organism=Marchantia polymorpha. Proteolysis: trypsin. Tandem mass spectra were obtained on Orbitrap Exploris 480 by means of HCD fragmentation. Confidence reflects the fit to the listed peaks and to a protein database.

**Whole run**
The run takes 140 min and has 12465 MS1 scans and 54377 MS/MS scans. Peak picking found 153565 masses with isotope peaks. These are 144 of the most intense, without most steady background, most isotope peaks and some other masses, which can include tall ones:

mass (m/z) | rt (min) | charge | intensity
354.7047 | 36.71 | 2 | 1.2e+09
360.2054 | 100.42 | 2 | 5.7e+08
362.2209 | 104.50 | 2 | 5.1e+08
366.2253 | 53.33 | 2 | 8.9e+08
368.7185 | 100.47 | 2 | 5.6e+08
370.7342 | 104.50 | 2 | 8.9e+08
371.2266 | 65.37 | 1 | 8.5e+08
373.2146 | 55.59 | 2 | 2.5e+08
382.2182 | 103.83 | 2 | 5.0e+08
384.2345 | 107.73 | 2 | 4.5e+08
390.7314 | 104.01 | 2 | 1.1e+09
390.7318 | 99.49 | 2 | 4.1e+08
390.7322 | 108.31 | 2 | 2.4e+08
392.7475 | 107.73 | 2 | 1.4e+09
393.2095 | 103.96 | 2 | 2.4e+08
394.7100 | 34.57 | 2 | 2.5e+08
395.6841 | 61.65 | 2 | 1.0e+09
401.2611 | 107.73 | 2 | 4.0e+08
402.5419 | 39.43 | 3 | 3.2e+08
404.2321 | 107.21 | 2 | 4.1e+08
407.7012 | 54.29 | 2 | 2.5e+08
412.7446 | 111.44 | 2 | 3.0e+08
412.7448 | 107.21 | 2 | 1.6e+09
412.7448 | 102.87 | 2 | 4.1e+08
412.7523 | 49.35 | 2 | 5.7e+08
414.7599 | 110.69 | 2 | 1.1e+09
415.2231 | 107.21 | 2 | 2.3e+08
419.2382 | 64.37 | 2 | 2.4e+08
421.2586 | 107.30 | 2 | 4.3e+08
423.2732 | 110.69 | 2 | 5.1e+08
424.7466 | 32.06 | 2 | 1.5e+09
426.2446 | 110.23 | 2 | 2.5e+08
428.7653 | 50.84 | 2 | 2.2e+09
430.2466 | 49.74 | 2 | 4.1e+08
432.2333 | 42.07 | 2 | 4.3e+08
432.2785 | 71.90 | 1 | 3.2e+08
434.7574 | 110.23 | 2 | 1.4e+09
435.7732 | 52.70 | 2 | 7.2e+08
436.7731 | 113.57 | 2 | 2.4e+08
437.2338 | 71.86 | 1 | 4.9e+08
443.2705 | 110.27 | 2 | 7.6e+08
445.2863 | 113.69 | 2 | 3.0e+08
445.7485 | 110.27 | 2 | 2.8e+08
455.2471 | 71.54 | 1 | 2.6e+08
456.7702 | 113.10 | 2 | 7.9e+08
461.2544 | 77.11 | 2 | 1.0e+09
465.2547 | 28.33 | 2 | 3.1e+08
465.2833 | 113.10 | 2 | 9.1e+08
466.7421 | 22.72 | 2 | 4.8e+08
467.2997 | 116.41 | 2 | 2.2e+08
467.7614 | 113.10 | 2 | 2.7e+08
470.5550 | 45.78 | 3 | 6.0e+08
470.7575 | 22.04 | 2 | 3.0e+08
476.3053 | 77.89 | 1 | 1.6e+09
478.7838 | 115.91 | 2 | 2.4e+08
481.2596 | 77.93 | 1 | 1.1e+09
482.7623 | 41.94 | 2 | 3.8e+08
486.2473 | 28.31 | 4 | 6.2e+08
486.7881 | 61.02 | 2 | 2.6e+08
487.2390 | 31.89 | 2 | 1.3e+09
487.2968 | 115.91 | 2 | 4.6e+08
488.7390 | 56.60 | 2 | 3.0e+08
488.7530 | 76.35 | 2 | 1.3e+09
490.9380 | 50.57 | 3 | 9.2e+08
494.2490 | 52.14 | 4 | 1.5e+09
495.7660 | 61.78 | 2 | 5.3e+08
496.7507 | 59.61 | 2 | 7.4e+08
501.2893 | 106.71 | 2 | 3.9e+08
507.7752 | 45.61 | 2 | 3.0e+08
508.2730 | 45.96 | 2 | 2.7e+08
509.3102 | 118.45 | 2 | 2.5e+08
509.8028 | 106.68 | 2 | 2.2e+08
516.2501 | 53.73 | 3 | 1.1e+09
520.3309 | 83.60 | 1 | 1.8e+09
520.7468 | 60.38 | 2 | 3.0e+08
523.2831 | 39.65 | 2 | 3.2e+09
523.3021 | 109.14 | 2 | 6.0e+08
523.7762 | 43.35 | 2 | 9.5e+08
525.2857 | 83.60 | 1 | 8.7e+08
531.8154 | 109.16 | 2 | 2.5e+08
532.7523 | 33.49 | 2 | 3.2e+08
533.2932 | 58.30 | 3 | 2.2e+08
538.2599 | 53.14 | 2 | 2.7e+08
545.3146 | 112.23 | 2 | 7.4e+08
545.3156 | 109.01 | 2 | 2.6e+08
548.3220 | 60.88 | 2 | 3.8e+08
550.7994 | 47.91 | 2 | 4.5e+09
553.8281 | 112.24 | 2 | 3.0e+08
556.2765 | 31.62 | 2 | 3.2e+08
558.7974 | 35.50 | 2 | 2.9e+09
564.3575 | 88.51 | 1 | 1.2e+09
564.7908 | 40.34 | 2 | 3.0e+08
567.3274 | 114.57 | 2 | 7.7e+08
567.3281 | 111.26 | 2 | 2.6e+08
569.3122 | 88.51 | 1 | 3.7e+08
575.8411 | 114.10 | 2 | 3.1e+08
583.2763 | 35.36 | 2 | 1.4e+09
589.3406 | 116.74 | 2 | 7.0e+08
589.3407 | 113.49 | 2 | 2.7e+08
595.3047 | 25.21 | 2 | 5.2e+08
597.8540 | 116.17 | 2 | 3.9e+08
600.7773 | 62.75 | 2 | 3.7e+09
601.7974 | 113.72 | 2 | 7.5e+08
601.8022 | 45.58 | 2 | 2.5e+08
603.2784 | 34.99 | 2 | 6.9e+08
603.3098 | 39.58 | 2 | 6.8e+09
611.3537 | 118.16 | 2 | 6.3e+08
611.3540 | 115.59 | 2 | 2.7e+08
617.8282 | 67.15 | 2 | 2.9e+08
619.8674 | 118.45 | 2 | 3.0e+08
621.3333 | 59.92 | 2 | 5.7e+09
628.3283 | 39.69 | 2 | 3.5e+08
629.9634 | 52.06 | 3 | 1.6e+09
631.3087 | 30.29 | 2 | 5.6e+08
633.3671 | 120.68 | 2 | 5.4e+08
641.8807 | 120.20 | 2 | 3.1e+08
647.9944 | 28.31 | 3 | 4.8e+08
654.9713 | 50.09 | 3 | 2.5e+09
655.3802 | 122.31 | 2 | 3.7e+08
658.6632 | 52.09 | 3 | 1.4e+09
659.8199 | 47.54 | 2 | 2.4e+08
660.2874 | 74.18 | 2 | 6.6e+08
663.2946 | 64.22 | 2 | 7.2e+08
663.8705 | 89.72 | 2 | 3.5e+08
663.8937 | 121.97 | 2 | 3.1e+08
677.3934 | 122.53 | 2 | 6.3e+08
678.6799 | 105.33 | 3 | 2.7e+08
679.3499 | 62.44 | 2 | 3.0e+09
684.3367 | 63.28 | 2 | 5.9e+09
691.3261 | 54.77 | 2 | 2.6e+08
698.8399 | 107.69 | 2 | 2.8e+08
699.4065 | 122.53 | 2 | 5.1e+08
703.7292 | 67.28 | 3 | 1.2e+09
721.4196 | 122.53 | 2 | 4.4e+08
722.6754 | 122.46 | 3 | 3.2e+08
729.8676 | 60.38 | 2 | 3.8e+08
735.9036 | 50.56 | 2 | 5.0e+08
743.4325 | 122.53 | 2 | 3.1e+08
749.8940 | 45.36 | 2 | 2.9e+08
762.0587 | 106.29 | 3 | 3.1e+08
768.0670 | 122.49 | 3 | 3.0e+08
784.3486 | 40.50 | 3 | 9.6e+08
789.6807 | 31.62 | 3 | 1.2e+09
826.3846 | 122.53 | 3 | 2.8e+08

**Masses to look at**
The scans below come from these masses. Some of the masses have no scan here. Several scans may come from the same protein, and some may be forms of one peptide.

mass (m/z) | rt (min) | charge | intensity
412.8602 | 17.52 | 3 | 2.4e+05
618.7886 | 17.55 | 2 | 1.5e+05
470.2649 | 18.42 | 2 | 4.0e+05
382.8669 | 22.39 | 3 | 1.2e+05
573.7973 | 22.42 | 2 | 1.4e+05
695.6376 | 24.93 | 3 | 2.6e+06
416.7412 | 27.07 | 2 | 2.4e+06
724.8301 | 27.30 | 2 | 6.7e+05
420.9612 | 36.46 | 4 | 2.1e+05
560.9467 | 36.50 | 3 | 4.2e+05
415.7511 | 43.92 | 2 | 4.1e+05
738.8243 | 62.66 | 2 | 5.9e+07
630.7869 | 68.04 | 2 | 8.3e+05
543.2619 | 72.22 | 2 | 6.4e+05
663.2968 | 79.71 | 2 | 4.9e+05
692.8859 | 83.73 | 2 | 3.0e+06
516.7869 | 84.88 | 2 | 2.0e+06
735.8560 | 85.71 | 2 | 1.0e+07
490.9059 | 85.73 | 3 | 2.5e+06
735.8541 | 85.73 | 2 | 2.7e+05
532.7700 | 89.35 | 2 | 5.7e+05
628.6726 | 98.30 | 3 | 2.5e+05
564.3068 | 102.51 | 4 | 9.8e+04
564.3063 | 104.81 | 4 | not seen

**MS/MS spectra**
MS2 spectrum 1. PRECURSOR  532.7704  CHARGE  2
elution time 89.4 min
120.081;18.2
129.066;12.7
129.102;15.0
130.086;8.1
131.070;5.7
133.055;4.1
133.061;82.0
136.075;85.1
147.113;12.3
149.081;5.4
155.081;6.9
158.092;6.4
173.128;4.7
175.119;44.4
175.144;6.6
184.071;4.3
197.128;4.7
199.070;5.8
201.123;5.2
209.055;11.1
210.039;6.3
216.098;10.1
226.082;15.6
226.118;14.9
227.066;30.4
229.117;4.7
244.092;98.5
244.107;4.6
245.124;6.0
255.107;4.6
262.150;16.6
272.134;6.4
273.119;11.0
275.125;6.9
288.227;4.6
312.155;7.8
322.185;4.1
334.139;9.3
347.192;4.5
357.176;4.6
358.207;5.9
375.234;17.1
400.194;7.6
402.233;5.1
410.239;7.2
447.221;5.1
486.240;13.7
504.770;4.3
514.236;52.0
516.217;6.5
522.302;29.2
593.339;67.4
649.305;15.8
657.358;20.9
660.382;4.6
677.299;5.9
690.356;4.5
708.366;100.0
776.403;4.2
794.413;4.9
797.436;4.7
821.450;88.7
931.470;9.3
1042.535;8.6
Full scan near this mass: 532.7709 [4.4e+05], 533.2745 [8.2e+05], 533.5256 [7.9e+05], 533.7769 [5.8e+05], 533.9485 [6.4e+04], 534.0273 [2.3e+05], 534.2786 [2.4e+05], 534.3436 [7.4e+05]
Best candidate: DQLDAFLSR
Confidence: 0.99
From: Ribosome biogenesis protein BOP1 homolog (AXG93_1658s1000, A0A176WMT8)
Identified fragments:
175.119 → y1
262.150 → y2
375.234 → y3
522.302 → y4
593.339 → y5
708.366 → y6
821.450 → y7
244.092 → b2
357.176 → b3
158.092 → y1-NH3
245.124 → y2-NH3
358.207 → y3-NH3
690.356 → y6-H2O
226.082 → b2-H2O
227.066 → b2-NH3
216.098 → a2
173.128 → int LS-CO
201.123 → int LS
229.117 → int LD
334.139 → int DAF
447.221 → int LDAF
120.081 → Imm-F
Looks chimeric with: RDQNYPGAIAIHHPNVAEK, 4+, precursor 533.27. Ions: y1 147.113, b2 272.134, y3 347.192, b3 400.194, b4 514.236, y6 657.358, b5 677.299, y7 794.413, y8 931.470

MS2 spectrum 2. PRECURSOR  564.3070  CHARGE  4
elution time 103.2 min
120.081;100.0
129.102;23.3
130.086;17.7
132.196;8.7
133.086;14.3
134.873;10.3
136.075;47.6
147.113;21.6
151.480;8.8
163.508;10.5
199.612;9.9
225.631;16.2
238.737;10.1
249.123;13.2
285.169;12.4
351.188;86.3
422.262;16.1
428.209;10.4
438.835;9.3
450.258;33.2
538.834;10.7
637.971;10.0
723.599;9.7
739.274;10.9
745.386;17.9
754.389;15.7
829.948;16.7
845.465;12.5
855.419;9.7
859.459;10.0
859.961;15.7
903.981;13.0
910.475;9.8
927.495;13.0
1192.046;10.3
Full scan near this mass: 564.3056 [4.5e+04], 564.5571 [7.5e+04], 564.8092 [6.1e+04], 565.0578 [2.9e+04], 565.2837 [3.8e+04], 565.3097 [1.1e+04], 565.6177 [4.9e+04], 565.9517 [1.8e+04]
Best candidate: RGHVFEEIQRPGTPLYNIK
Confidence: 0.90
From: Tr-type G domain-containing protein (AXG93_1040s1360, A0A176VGF7)
Identified fragments:
147.113 → y1
351.188 → b3
450.258 → b4
225.631 → b4++
855.419 → b7
428.209 → b7++
754.389 → b13++
859.459 → b15++
129.102 → y1-H2O
130.086 → y1-NH3
745.386 → b13-H2O++
422.262 → a4
285.169 → int QR
120.081 → Imm-F
136.075 → Imm-Y
859.961 → b15++ M+1

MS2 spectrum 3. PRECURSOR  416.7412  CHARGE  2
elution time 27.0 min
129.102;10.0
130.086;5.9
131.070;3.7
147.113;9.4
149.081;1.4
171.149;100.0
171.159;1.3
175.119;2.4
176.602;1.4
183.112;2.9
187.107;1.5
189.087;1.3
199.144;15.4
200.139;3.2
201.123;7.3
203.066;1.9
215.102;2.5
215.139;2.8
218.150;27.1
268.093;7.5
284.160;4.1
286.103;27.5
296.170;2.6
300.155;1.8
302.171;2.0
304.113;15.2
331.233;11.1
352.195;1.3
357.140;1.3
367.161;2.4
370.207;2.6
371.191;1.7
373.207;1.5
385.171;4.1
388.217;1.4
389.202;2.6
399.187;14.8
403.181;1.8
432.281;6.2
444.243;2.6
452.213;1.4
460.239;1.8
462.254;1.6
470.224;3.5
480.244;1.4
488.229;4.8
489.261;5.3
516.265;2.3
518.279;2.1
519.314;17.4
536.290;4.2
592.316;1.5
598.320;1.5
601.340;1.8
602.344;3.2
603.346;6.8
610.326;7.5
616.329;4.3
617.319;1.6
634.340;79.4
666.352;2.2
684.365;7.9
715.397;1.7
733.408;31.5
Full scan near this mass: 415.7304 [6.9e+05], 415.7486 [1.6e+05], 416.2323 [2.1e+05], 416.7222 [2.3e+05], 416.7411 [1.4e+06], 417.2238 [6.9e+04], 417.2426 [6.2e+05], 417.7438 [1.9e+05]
Best candidate: VVDSTLAK
Confidence: 0.99
From: Ribosome biogenesis protein BOP1 homolog (AXG93_1658s1000, A0A176WMT8)
Identified fragments:
147.113 → y1
218.150 → y2
331.233 → y3
432.281 → y4
519.314 → y5
634.340 → y6
733.408 → y7
199.144 → b2
129.102 → y1-H2O
130.086 → y1-NH3
200.139 → y2-H2O
201.123 → y2-NH3
616.329 → y6-H2O
617.319 → y6-NH3
715.397 → y7-H2O
171.149 → a2
187.107 → int VD-CO
189.087 → int ST
203.066 → int DS
215.102 → int VD
215.139 → int TL
284.160 → int STL-H2O
286.103 → int DST-H2O
302.171 → int STL
304.113 → int DST
373.207 → int STLA
403.181 → int VDST

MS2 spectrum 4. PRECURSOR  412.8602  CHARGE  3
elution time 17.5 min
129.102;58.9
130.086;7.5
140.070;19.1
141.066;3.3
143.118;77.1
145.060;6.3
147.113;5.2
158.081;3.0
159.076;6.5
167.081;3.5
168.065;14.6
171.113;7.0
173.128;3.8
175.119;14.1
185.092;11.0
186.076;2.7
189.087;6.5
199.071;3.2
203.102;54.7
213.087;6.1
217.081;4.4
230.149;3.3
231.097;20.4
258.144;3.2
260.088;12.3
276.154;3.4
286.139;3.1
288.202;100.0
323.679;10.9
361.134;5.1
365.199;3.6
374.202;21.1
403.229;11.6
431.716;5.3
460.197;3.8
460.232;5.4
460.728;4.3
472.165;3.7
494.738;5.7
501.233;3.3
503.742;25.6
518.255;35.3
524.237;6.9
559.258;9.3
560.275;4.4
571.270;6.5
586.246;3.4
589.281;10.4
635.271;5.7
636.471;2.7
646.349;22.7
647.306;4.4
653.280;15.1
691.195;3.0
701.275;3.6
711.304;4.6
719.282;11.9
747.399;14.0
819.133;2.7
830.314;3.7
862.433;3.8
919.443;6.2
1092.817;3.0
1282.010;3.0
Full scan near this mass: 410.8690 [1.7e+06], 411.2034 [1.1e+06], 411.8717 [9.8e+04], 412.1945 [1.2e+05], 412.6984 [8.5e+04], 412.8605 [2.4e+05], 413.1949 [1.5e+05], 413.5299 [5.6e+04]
Best candidate: TESGDTKDDLR
Confidence: 0.99
From: Translation initiation factor 5A C-terminal domain-containing protein (AXG93_2402s1310, A0A176VUV1)
Identified fragments:
175.119 → y1
288.202 → y2
403.229 → y3
518.255 → y4
646.349 → y5
323.679 → y5++
747.399 → y6
374.202 → y6++
862.433 → y7
431.716 → y7++
919.443 → y8
503.742 → y9++
231.097 → b2
501.233 → y4-NH3
365.199 → y6-H2O++
494.738 → y9-H2O++
559.258 → y10-H2O++
213.087 → b2-H2O
472.165 → b5-H2O
203.102 → a2
145.060 → int SG
189.087 → int ES-CO
199.071 → int ES-H2O
217.081 → int ES
230.149 → int TK
260.088 → int SGD
361.134 → int SGDT

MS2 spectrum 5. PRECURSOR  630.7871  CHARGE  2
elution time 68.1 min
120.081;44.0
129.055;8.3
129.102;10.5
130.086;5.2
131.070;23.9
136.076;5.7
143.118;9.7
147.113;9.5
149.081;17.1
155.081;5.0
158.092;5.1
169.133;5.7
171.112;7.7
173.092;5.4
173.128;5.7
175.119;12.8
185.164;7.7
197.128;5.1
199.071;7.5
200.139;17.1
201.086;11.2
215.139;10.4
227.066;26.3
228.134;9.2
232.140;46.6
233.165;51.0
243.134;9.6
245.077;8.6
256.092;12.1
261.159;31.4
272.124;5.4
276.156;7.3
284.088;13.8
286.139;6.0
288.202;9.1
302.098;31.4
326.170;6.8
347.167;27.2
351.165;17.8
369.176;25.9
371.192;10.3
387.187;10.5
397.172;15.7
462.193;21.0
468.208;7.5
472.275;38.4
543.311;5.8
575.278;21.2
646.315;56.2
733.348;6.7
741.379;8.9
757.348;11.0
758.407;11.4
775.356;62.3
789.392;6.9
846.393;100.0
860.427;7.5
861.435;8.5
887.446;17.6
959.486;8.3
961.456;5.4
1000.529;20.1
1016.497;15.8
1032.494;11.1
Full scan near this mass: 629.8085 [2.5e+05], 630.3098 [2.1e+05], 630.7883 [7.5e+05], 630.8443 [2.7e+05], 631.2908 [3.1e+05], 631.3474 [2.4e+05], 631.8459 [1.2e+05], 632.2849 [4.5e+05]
Best candidate: EDGLAEAIDDGR
Confidence: 0.99
From: Tr-type G domain-containing protein (AXG93_1040s1360, A0A176VGF7)
Identified fragments:
175.119 → y1
232.140 → y2
347.167 → y3
462.193 → y4
575.278 → y5
646.315 → y6
775.356 → y7
846.393 → y8
959.486 → y9
1016.497 → y10
245.077 → b2
302.098 → b3
158.092 → y1-NH3
757.348 → y7-H2O
227.066 → b2-H2O
284.088 → b3-H2O
397.172 → b4-H2O
468.208 → b5-H2O
143.118 → int GL-CO
171.112 → int GL
173.092 → int AE-CO
201.086 → int AE
272.124 → int AEA
286.139 → int DGL
371.192 → int GLAE

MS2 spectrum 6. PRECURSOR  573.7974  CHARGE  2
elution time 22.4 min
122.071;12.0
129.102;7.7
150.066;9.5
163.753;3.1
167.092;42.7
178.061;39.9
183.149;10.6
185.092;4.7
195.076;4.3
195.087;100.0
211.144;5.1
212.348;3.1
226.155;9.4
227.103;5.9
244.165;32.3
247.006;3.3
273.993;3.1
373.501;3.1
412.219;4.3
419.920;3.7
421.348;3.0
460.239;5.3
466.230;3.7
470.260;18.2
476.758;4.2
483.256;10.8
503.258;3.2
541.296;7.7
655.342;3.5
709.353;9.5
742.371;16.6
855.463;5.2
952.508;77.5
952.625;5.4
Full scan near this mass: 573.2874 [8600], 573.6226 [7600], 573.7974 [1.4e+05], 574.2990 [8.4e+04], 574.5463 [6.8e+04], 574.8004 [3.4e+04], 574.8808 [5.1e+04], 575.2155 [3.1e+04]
Best candidate: GHPLSNAPEPK
Confidence: 0.99
From: Ribosome biogenesis protein BOP1 homolog (AXG93_1658s1000, A0A176WMT8)
Identified fragments:
244.165 → y2
470.260 → y4
541.296 → y5
655.342 → y6
742.371 → y7
855.463 → y8
952.508 → y9
476.758 → y9++
195.087 → b2
129.102 → y1-H2O
226.155 → y2-H2O
167.092 → a2
183.149 → int PL-CO
211.144 → int PL
227.103 → int PE
412.219 → int PLSN
483.256 → int PLSNA

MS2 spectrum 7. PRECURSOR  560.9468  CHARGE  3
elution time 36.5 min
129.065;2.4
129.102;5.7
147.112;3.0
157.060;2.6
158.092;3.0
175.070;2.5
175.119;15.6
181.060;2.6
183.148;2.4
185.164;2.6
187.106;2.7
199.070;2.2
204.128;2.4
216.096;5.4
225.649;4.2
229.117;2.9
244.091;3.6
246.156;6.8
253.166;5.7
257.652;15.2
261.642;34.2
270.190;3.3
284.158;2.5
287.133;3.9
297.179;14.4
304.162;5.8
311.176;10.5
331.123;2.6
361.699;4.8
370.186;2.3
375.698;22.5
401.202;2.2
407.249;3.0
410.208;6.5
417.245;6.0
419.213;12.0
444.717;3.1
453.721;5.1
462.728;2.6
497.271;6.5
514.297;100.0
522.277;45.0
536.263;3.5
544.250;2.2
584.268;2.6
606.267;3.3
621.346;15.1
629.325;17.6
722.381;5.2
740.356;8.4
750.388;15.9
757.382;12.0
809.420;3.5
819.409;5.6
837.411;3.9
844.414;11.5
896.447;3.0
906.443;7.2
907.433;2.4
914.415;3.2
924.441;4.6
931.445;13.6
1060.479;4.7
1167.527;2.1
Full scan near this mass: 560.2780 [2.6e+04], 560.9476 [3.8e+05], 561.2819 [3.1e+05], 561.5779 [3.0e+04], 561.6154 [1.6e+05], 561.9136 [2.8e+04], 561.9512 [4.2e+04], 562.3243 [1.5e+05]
Best candidate: LRHDVESSQDPLER
Confidence: 0.99
From: ABC transporter domain-containing protein (AXG93_4022s1210, A0A176VZ73)
Identified fragments:
175.119 → y1
304.162 → y2
417.245 → y3
514.297 → y4
257.652 → y4++
629.325 → y5
757.382 → y6
844.414 → y7
931.445 → y8
1060.479 → y9
270.190 → b2
407.249 → b3
204.128 → b3++
522.277 → b4
261.642 → b4++
621.346 → b5
311.176 → b5++
750.388 → b6
375.698 → b6++
419.213 → b7++
462.728 → b8++
1167.527 → b10
584.268 → b10++
158.092 → y1-NH3
287.133 → y2-NH3
497.271 → y4-NH3
740.356 → y6-NH3
370.186 → y6-H2O++
914.415 → y8-NH3
253.166 → b2-NH3
819.409 → b7-H2O
410.208 → b7-H2O++
906.443 → b8-H2O
907.433 → b8-NH3
453.721 → b8-H2O++
157.060 → int SS-H2O
175.070 → int SS
216.096 → int SQ
229.117 → int VE
244.091 → int QD
331.123 → int SQD

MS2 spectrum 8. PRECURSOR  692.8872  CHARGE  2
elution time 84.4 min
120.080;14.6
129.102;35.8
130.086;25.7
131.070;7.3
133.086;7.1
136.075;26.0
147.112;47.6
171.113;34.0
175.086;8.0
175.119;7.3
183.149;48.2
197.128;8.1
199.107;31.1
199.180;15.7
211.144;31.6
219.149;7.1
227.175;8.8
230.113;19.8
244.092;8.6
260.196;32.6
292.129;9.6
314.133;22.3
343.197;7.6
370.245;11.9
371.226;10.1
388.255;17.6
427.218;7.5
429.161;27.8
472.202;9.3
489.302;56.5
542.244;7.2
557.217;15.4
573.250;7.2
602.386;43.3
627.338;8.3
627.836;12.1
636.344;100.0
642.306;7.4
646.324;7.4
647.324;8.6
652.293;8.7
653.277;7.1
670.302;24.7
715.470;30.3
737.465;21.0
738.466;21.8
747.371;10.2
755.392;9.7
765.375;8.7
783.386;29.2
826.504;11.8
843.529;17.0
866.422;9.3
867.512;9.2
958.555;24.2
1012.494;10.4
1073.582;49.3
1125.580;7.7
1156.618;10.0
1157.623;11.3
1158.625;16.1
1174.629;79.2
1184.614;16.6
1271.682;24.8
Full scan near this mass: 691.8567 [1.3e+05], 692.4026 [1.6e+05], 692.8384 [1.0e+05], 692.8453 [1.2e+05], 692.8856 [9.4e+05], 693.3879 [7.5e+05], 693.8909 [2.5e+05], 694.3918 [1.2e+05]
Best candidate: LPTDDQLLTQIK
Confidence: 0.99
From: Translation initiation factor 5A C-terminal domain-containing protein (AXG93_2402s1310, A0A176VUV1)
Identified fragments:
147.112 → y1
260.196 → y2
388.255 → y3
489.302 → y4
602.386 → y5
715.470 → y6
843.529 → y7
958.555 → y8
1073.582 → y9
1174.629 → y10
1271.682 → y11
636.344 → y11++
211.144 → b2
427.218 → b4
542.244 → b5
670.302 → b6
783.386 → b7
1125.580 → b10
129.102 → y1-H2O
130.086 → y1-NH3
370.245 → y3-H2O
371.226 → y3-NH3
826.504 → y7-NH3
1156.618 → y10-H2O
627.338 → y11-H2O++
627.836 → y11-NH3++
652.293 → b6-H2O
653.277 → b6-NH3
765.375 → b7-H2O
183.149 → a2
642.306 → a6
755.392 → a7
171.113 → int PT-CO
199.107 → int PT
199.180 → int LL-CO
227.175 → int LL
230.113 → int TQ
244.092 → int DQ
314.133 → int PTD
343.197 → int LTQ
429.161 → int PTDD
472.202 → int DDQL
557.217 → int PTDDQ
1157.623 → y10-H2O M+1
1158.625 → y10-H2O M+2

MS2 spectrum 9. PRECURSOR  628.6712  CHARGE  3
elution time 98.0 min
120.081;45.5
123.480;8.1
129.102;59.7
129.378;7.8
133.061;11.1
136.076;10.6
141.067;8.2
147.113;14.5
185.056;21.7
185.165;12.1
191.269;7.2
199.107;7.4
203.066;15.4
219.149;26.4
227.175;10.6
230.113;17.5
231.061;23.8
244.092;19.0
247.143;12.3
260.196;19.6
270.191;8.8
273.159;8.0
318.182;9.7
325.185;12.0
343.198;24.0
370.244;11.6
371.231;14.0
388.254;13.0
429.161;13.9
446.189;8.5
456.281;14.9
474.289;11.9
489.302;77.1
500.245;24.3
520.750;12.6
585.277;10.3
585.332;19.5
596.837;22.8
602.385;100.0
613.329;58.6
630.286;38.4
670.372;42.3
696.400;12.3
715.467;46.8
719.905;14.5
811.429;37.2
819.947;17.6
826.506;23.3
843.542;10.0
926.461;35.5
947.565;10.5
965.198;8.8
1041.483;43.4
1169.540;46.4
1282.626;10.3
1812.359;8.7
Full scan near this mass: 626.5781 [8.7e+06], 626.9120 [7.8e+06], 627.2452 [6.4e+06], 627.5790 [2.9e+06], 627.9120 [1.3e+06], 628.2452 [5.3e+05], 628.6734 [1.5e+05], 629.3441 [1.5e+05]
Against scan 8, this peptide measures about 499.23 Da heavier. Recurring here: scan 8's y1, y2, y3, y4, y5 and y6. Moved by the same mass: scan 8's b4 to 926.461 (b8 here), b5 to 1041.483 (b9 here), b6 to 1169.540 (b10 here), b7 to 1282.626 (b11 here).
Best candidate: DDLRLPTDDQLLTQIK
Confidence: 0.99
From: Translation initiation factor 5A C-terminal domain-containing protein (AXG93_2402s1310, A0A176VUV1)
Identified fragments:
147.113 → y1
260.196 → y2
388.254 → y3
489.302 → y4
602.385 → y5
715.467 → y6
231.061 → b2
500.245 → b4
613.329 → b5
811.429 → b7
926.461 → b8
1041.483 → b9
1169.540 → b10
585.277 → b10++
1282.626 → b11
129.102 → y1-H2O
370.244 → y3-H2O
371.231 → y3-NH3
826.506 → y7-NH3
203.066 → a2
585.332 → a5
199.107 → int PT
227.175 → int LL
230.113 → int TQ
244.092 → int DQ
270.191 → int LR
325.185 → int LTQ-H2O
343.198 → int LTQ
429.161 → int PTDD
456.281 → int QLLT

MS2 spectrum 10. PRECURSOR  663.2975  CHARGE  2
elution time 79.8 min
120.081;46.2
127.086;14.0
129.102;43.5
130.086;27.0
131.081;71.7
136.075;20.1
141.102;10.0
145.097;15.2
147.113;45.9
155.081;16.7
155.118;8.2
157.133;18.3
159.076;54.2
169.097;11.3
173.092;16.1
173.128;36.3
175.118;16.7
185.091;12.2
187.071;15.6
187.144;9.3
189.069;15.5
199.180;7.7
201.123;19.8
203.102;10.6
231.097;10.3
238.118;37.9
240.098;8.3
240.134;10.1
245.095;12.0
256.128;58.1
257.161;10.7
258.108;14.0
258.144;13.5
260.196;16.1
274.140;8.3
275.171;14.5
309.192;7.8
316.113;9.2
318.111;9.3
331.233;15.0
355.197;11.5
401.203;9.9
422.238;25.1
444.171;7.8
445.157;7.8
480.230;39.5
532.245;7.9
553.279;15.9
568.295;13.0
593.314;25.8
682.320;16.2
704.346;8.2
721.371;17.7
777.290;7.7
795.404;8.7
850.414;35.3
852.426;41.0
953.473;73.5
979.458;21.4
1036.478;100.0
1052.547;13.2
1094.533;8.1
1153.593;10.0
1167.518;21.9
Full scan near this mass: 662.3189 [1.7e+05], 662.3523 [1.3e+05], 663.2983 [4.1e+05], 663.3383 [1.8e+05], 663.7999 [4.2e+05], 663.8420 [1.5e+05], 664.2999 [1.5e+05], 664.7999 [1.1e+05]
Best candidate: SAMGEEQIC(mmts)ALK
Confidence: 0.99
From: Translation initiation factor 5A C-terminal domain-containing protein (AXG93_2402s1310, A0A176VUV1)
Identified fragments:
147.113 → y1
260.196 → y2
331.233 → y3
480.230 → y4
593.314 → y5
721.371 → y6
850.414 → y7
979.458 → y8
1036.478 → y9
1167.518 → y10
159.076 → b2
129.102 → y1-H2O
130.086 → y1-NH3
704.346 → y6-NH3
131.081 → a2
316.113 → int GEE
318.111 → int MGE
444.171 → int GEEQ

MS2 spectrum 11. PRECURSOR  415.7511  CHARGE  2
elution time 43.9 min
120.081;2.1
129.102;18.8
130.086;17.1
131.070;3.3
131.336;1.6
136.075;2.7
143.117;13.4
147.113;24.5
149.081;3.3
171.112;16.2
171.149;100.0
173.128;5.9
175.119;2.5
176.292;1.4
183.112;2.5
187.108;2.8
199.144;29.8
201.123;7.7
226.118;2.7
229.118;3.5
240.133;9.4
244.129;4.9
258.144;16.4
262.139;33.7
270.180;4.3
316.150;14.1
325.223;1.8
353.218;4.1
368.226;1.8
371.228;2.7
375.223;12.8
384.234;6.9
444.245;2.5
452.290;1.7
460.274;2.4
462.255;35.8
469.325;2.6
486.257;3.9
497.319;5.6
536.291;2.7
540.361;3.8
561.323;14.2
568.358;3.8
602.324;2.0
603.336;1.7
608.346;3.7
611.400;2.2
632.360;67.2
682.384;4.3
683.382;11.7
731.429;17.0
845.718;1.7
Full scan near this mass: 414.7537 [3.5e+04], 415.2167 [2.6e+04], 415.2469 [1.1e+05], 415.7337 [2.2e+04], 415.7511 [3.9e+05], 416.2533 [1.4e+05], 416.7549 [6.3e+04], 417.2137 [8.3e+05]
Best candidate: VVAVSLDK
Confidence: 0.99
From: Protein TIC 22, chloroplastic (AXG93_948s1200, A0A176VJC0)
Identified fragments:
147.113 → y1
262.139 → y2
375.223 → y3
462.255 → y4
561.323 → y5
632.360 → y6
731.429 → y7
199.144 → b2
270.180 → b3
129.102 → y1-H2O
130.086 → y1-NH3
244.129 → y2-H2O
444.245 → y4-H2O
171.149 → a2
143.117 → int VA-CO
171.112 → int VA
173.128 → int SL-CO
183.112 → int SL-H2O
187.108 → int VS
201.123 → int SL
229.118 → int LD
240.133 → int AVS-H2O
258.144 → int AVS
316.150 → int SLD
371.228 → int AVSL

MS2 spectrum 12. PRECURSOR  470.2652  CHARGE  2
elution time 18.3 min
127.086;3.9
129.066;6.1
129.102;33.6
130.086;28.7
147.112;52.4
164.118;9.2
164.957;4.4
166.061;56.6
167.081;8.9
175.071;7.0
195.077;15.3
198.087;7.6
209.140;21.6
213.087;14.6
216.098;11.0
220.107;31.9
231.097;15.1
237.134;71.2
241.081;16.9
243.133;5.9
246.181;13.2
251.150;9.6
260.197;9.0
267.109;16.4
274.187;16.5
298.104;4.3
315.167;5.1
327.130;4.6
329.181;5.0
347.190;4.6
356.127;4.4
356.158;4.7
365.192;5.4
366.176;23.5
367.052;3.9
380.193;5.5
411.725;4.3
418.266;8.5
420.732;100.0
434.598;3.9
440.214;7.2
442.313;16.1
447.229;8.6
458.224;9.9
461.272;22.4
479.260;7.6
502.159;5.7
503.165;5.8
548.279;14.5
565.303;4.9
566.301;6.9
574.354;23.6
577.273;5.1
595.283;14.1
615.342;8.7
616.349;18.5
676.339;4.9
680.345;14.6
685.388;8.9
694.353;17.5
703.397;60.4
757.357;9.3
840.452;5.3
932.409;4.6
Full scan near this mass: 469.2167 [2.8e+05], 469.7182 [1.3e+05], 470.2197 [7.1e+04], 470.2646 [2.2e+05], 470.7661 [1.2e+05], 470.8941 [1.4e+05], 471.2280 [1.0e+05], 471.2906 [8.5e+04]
Best candidate: VHEISQVK
Confidence: 0.99
From: ABC transporter domain-containing protein (AXG93_4022s1210, A0A176VZ73)
Identified fragments:
147.112 → y1
246.181 → y2
461.272 → y4
574.354 → y5
703.397 → y6
840.452 → y7
420.732 → y7++
237.134 → b2
366.176 → b3
479.260 → b4
694.353 → b6
129.102 → y1-H2O
130.086 → y1-NH3
685.388 → y6-H2O
411.725 → y7-H2O++
548.279 → b5-H2O
676.339 → b6-H2O
209.140 → a2
198.087 → int SQ-H2O
216.098 → int SQ
243.133 → int EI
267.109 → int HE
315.167 → int SQV
329.181 → int ISQ
380.193 → int HEI
458.224 → int EISQ

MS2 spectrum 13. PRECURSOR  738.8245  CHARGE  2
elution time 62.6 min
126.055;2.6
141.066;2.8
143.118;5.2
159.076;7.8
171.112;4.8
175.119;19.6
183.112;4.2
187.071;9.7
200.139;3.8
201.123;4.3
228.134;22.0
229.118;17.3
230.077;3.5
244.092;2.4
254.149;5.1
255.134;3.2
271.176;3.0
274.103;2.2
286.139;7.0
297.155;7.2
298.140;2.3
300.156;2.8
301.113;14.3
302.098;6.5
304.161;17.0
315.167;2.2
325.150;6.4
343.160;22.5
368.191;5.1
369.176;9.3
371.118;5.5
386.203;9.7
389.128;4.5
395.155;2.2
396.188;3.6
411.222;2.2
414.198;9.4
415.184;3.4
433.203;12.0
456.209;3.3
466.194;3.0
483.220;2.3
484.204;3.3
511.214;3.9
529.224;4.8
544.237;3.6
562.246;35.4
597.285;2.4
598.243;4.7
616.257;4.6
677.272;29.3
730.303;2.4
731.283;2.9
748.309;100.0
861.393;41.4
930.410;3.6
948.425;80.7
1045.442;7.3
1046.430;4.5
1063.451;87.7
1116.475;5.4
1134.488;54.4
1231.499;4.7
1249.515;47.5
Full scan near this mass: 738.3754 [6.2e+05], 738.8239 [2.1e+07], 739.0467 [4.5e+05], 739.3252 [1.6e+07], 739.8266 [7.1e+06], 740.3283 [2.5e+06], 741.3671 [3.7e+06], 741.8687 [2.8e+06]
Best candidate: none found

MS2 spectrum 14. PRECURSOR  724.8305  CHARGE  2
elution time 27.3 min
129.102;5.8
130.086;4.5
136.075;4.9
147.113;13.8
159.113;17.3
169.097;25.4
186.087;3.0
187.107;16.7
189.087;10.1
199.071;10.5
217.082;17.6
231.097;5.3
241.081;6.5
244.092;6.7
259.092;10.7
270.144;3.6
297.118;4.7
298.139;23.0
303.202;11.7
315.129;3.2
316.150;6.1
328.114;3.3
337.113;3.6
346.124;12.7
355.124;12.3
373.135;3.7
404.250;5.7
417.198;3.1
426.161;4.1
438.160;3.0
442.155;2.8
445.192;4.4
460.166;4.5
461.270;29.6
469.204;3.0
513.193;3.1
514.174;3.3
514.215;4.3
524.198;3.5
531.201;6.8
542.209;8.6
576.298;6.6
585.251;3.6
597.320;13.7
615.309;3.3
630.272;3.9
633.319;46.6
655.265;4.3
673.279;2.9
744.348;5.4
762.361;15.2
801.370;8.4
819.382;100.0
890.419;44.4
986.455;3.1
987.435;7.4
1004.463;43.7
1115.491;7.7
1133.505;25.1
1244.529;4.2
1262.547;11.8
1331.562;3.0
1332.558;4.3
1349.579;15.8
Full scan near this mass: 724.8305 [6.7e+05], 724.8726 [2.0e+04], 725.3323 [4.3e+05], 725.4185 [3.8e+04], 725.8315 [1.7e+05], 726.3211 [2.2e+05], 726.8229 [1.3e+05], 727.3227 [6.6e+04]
Best candidate: VSEENAGEGN(deam)GTGVK
Confidence: 0.99
From: Ribosome biogenesis protein BOP1 homolog (AXG93_1658s1000, A0A176WMT8)
Identified fragments:
147.113 → y1
303.202 → y3
404.250 → y4
461.270 → y5
576.298 → y6
633.319 → y7
762.361 → y8
819.382 → y9
890.419 → y10
1004.463 → y11
1133.505 → y12
1262.547 → y13
1349.579 → y14
187.107 → b2
316.150 → b3
445.192 → b4
630.272 → b6
129.102 → y1-H2O
130.086 → y1-NH3
615.309 → y7-H2O
744.348 → y8-H2O
801.370 → y9-H2O
986.455 → y11-H2O
987.435 → y11-NH3
1115.491 → y12-H2O
1244.529 → y13-H2O
1331.562 → y14-H2O
1332.558 → y14-NH3
169.097 → b2-H2O
298.139 → b3-H2O
542.209 → b5-NH3
159.113 → a2
417.198 → a4
186.087 → int NA
189.087 → int SE-CO
199.071 → int SE-H2O
217.082 → int SE
231.097 → int EE-CO
241.081 → int EE-H2O
244.092 → int EN
259.092 → int EE
297.118 → int ENA-H2O
315.129 → int ENA
328.114 → int SEE-H2O
346.124 → int SEE
355.124 → int EEN-H2O
373.135 → int EEN
460.166 → int SEEN

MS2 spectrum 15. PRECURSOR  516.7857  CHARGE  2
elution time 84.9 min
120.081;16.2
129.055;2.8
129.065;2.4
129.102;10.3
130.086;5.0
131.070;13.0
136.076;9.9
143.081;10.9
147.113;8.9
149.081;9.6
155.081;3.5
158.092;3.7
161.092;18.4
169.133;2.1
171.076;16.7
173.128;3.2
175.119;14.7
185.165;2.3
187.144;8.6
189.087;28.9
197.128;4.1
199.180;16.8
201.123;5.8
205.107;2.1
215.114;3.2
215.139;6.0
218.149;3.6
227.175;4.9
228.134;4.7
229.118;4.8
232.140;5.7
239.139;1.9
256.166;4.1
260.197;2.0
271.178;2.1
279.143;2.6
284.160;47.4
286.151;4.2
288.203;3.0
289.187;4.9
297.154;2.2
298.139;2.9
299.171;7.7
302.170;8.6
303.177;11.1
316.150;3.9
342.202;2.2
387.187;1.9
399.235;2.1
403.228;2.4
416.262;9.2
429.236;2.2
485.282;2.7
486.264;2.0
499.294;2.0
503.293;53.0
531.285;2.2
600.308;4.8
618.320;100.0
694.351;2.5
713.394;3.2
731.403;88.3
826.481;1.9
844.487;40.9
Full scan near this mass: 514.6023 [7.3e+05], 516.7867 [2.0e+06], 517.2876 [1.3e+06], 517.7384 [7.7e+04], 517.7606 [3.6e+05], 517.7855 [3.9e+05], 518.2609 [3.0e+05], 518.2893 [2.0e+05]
Best candidate: STLLDSLAGR
Confidence: 0.99
From: ABC transporter domain-containing protein (AXG93_4022s1210, A0A176VZ73)
Identified fragments:
175.119 → y1
232.140 → y2
303.177 → y3
416.262 → y4
503.293 → y5
618.320 → y6
731.403 → y7
844.487 → y8
189.087 → b2
302.170 → b3
158.092 → y1-NH3
215.114 → y2-NH3
286.151 → y3-NH3
399.235 → y4-NH3
485.282 → y5-H2O
486.264 → y5-NH3
600.308 → y6-H2O
713.394 → y7-H2O
826.481 → y8-H2O
171.076 → b2-H2O
284.160 → b3-H2O
161.092 → a2
129.065 → int AG
173.128 → int SL-CO
187.144 → int TL-CO
197.128 → int TL-H2O
199.180 → int LL-CO
201.123 → int SL
215.139 → int TL
227.175 → int LL
229.118 → int LD
298.139 → int LDS-H2O
316.150 → int LDS
342.202 → int LLD
387.187 → int DSLA
429.236 → int LLDS

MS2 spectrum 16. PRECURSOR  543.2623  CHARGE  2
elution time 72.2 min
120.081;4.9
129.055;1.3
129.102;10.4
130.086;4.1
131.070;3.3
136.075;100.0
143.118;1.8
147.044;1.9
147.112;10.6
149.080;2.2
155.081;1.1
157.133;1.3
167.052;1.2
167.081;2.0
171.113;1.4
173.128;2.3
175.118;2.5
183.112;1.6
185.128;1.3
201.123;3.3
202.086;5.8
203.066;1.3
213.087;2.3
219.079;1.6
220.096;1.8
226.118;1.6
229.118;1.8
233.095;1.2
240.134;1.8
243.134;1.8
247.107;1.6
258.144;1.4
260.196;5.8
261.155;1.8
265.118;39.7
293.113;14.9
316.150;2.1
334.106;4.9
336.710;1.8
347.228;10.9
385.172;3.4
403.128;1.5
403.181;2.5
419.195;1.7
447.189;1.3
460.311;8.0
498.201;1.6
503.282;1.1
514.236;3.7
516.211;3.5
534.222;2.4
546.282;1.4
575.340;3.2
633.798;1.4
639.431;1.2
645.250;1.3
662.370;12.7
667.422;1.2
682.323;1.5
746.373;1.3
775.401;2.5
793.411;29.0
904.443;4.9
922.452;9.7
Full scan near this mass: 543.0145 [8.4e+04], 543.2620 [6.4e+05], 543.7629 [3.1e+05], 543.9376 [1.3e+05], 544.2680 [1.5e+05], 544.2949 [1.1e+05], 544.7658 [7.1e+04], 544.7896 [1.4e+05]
Best candidate: YEMSDLSLK
Confidence: 0.99
From: Tr-type G domain-containing protein (AXG93_1040s1360, A0A176VGF7)
Identified fragments:
147.112 → y1
260.196 → y2
347.228 → y3
460.311 → y4
575.340 → y5
662.370 → y6
793.411 → y7
922.452 → y8
293.113 → b2
129.102 → y1-H2O
130.086 → y1-NH3
775.401 → y7-H2O
904.443 → y8-H2O
265.118 → a2
173.128 → int LS-CO
183.112 → int LS-H2O
201.123 → int LS
203.066 → int SD
219.079 → int MS
229.118 → int DL
316.150 → int SDL
334.106 → int MSD
403.181 → int SDLS
447.189 → int MSDL
136.075 → Imm-Y

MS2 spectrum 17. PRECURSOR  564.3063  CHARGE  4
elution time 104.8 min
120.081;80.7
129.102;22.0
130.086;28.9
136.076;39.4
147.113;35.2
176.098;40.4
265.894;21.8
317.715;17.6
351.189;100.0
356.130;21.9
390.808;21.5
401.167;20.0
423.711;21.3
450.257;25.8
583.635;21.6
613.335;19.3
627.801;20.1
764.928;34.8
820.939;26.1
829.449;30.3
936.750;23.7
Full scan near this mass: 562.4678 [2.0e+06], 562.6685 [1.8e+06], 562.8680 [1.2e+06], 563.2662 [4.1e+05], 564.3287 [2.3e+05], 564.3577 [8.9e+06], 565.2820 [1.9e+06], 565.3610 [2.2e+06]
Same precursor as scan 2, but 2 min later. The peaks in common include scan 2's b3, b4 and y1.
Best candidate: RGHVFEEIQRPGTPLYNIK
Confidence: 0.90
From: Tr-type G domain-containing protein (AXG93_1040s1360, A0A176VGF7)
Identified fragments:
147.113 → y1
764.928 → y13++
829.449 → y14++
351.189 → b3
176.098 → b3++
450.257 → b4
129.102 → y1-H2O
130.086 → y1-NH3
820.939 → y14-NH3++
120.081 → Imm-F
136.076 → Imm-Y

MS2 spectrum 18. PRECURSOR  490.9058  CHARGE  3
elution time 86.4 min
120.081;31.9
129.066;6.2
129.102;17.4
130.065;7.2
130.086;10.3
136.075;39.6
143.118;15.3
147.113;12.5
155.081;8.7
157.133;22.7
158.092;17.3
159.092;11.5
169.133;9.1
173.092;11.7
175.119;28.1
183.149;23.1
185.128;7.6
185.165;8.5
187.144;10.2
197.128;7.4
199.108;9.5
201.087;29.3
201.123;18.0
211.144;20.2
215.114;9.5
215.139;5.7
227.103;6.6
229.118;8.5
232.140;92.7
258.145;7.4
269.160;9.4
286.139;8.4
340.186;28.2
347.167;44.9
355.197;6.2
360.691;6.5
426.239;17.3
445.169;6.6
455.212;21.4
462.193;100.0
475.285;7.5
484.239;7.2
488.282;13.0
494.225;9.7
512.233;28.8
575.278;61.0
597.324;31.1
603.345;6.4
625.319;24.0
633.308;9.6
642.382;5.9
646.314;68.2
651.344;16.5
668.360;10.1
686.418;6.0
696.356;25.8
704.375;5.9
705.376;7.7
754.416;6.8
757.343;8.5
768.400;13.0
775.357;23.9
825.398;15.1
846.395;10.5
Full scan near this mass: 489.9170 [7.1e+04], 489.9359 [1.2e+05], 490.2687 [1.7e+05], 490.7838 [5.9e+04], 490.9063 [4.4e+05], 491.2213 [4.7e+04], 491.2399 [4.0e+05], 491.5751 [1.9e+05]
Compared with scan 5, this peptide measures about 210.14 Da heavier. The peaks in common include that scan's y1, y2, y3, y4, y5, y6, y7 and y8. Moved by the same mass: that scan's b2 to 455.212 (b4 here), b3 to 512.233 (b5 here).
Best candidate: PLEDGLAEAIDDGR
Confidence: 0.99
From: Tr-type G domain-containing protein (AXG93_1040s1360, A0A176VGF7)
Identified fragments:
175.119 → y1
232.140 → y2
347.167 → y3
462.193 → y4
575.278 → y5
646.314 → y6
775.357 → y7
846.395 → y8
211.144 → b2
340.186 → b3
455.212 → b4
512.233 → b5
625.319 → b6
696.356 → b7
825.398 → b8
158.092 → y1-NH3
215.114 → y2-NH3
445.169 → y4-NH3
757.343 → y7-H2O
494.225 → b5-H2O
183.149 → a2
484.239 → a5
597.324 → a6
668.360 → a7
157.133 → int LA-CO
173.092 → int AE-CO
185.128 → int LA
201.087 → int AE
201.123 → int ID-CO
229.118 → int ID
286.139 → int DGL

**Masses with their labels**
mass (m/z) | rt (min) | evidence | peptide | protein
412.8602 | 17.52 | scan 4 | TESGDTKDDLR | Translation initiation factor 5A C-terminal domain-containing protein (A0A176VUV1)
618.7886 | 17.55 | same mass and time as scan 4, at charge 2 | TESGDTKDDLR | Translation initiation factor 5A C-terminal domain-containing protein (A0A176VUV1)
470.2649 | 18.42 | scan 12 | VHEISQVK | ABC transporter domain-containing protein (A0A176VZ73)
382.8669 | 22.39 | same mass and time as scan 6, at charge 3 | GHPLSNAPEPK | Ribosome biogenesis protein BOP1 homolog (A0A176WMT8)
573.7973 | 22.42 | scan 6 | GHPLSNAPEPK | Ribosome biogenesis protein BOP1 homolog (A0A176WMT8)
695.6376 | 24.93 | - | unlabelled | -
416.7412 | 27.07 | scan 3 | VVDSTLAK | Ribosome biogenesis protein BOP1 homolog (A0A176WMT8)
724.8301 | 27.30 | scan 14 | VSEENAGEGN(deam)GTGVK | Ribosome biogenesis protein BOP1 homolog (A0A176WMT8)
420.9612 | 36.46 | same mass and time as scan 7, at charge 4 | LRHDVESSQDPLER | ABC transporter domain-containing protein (A0A176VZ73)
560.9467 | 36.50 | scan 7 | LRHDVESSQDPLER | ABC transporter domain-containing protein (A0A176VZ73)
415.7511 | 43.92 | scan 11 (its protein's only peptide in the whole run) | VVAVSLDK | Protein TIC 22, chloroplastic (A0A176VJC0) (rests on one peptide)
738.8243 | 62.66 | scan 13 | unlabelled | -
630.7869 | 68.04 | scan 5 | EDGLAEAIDDGR | Tr-type G domain-containing protein (A0A176VGF7)
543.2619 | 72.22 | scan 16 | YEMSDLSLK | Tr-type G domain-containing protein (A0A176VGF7)
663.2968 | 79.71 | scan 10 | SAMGEEQIC(mmts)ALK | Translation initiation factor 5A C-terminal domain-containing protein (A0A176VUV1)
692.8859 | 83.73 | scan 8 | LPTDDQLLTQIK | Translation initiation factor 5A C-terminal domain-containing protein (A0A176VUV1)
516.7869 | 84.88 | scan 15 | STLLDSLAGR | ABC transporter domain-containing protein (A0A176VZ73)
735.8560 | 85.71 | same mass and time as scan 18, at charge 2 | PLEDGLAEAIDDGR | Tr-type G domain-containing protein (A0A176VGF7)
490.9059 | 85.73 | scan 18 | PLEDGLAEAIDDGR | Tr-type G domain-containing protein (A0A176VGF7)
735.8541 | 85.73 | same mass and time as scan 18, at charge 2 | PLEDGLAEAIDDGR | Tr-type G domain-containing protein (A0A176VGF7)
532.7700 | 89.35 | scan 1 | DQLDAFLSR | Ribosome biogenesis protein BOP1 homolog (A0A176WMT8)
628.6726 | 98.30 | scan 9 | DDLRLPTDDQLLTQIK | Translation initiation factor 5A C-terminal domain-containing protein (A0A176VUV1)
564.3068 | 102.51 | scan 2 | RGHVFEEIQRPGTPLYNIK | Tr-type G domain-containing protein (A0A176VGF7)
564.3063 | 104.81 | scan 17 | RGHVFEEIQRPGTPLYNIK | Tr-type G domain-containing protein (A0A176VGF7)

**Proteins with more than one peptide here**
- Scans 1, 3, 6 and 14: 4 peptides of Ribosome biogenesis protein BOP1 homolog (AXG93_1658s1000, A0A176WMT8). These scans cover residues 137-159, 208-216 and 274-284 of its 829 residues.
- Scans 2, 5, 16, 17 and 18: 4 peptides of Tr-type G domain-containing protein (AXG93_1040s1360, A0A176VGF7). These scans cover residues 79-87, 593-606 and 752-770 of its 843 residues.
- Scans 4, 8, 9 and 10: 4 peptides of Translation initiation factor 5A C-terminal domain-containing protein (AXG93_2402s1310, A0A176VUV1). These scans cover residues 278-300 and 315-326 of its 332 residues.
- Scans 7, 12 and 15: 3 peptides of ABC transporter domain-containing protein (AXG93_4022s1210, A0A176VZ73). These scans cover residues 96-105, 324-337 and 364-371 of its 739 residues.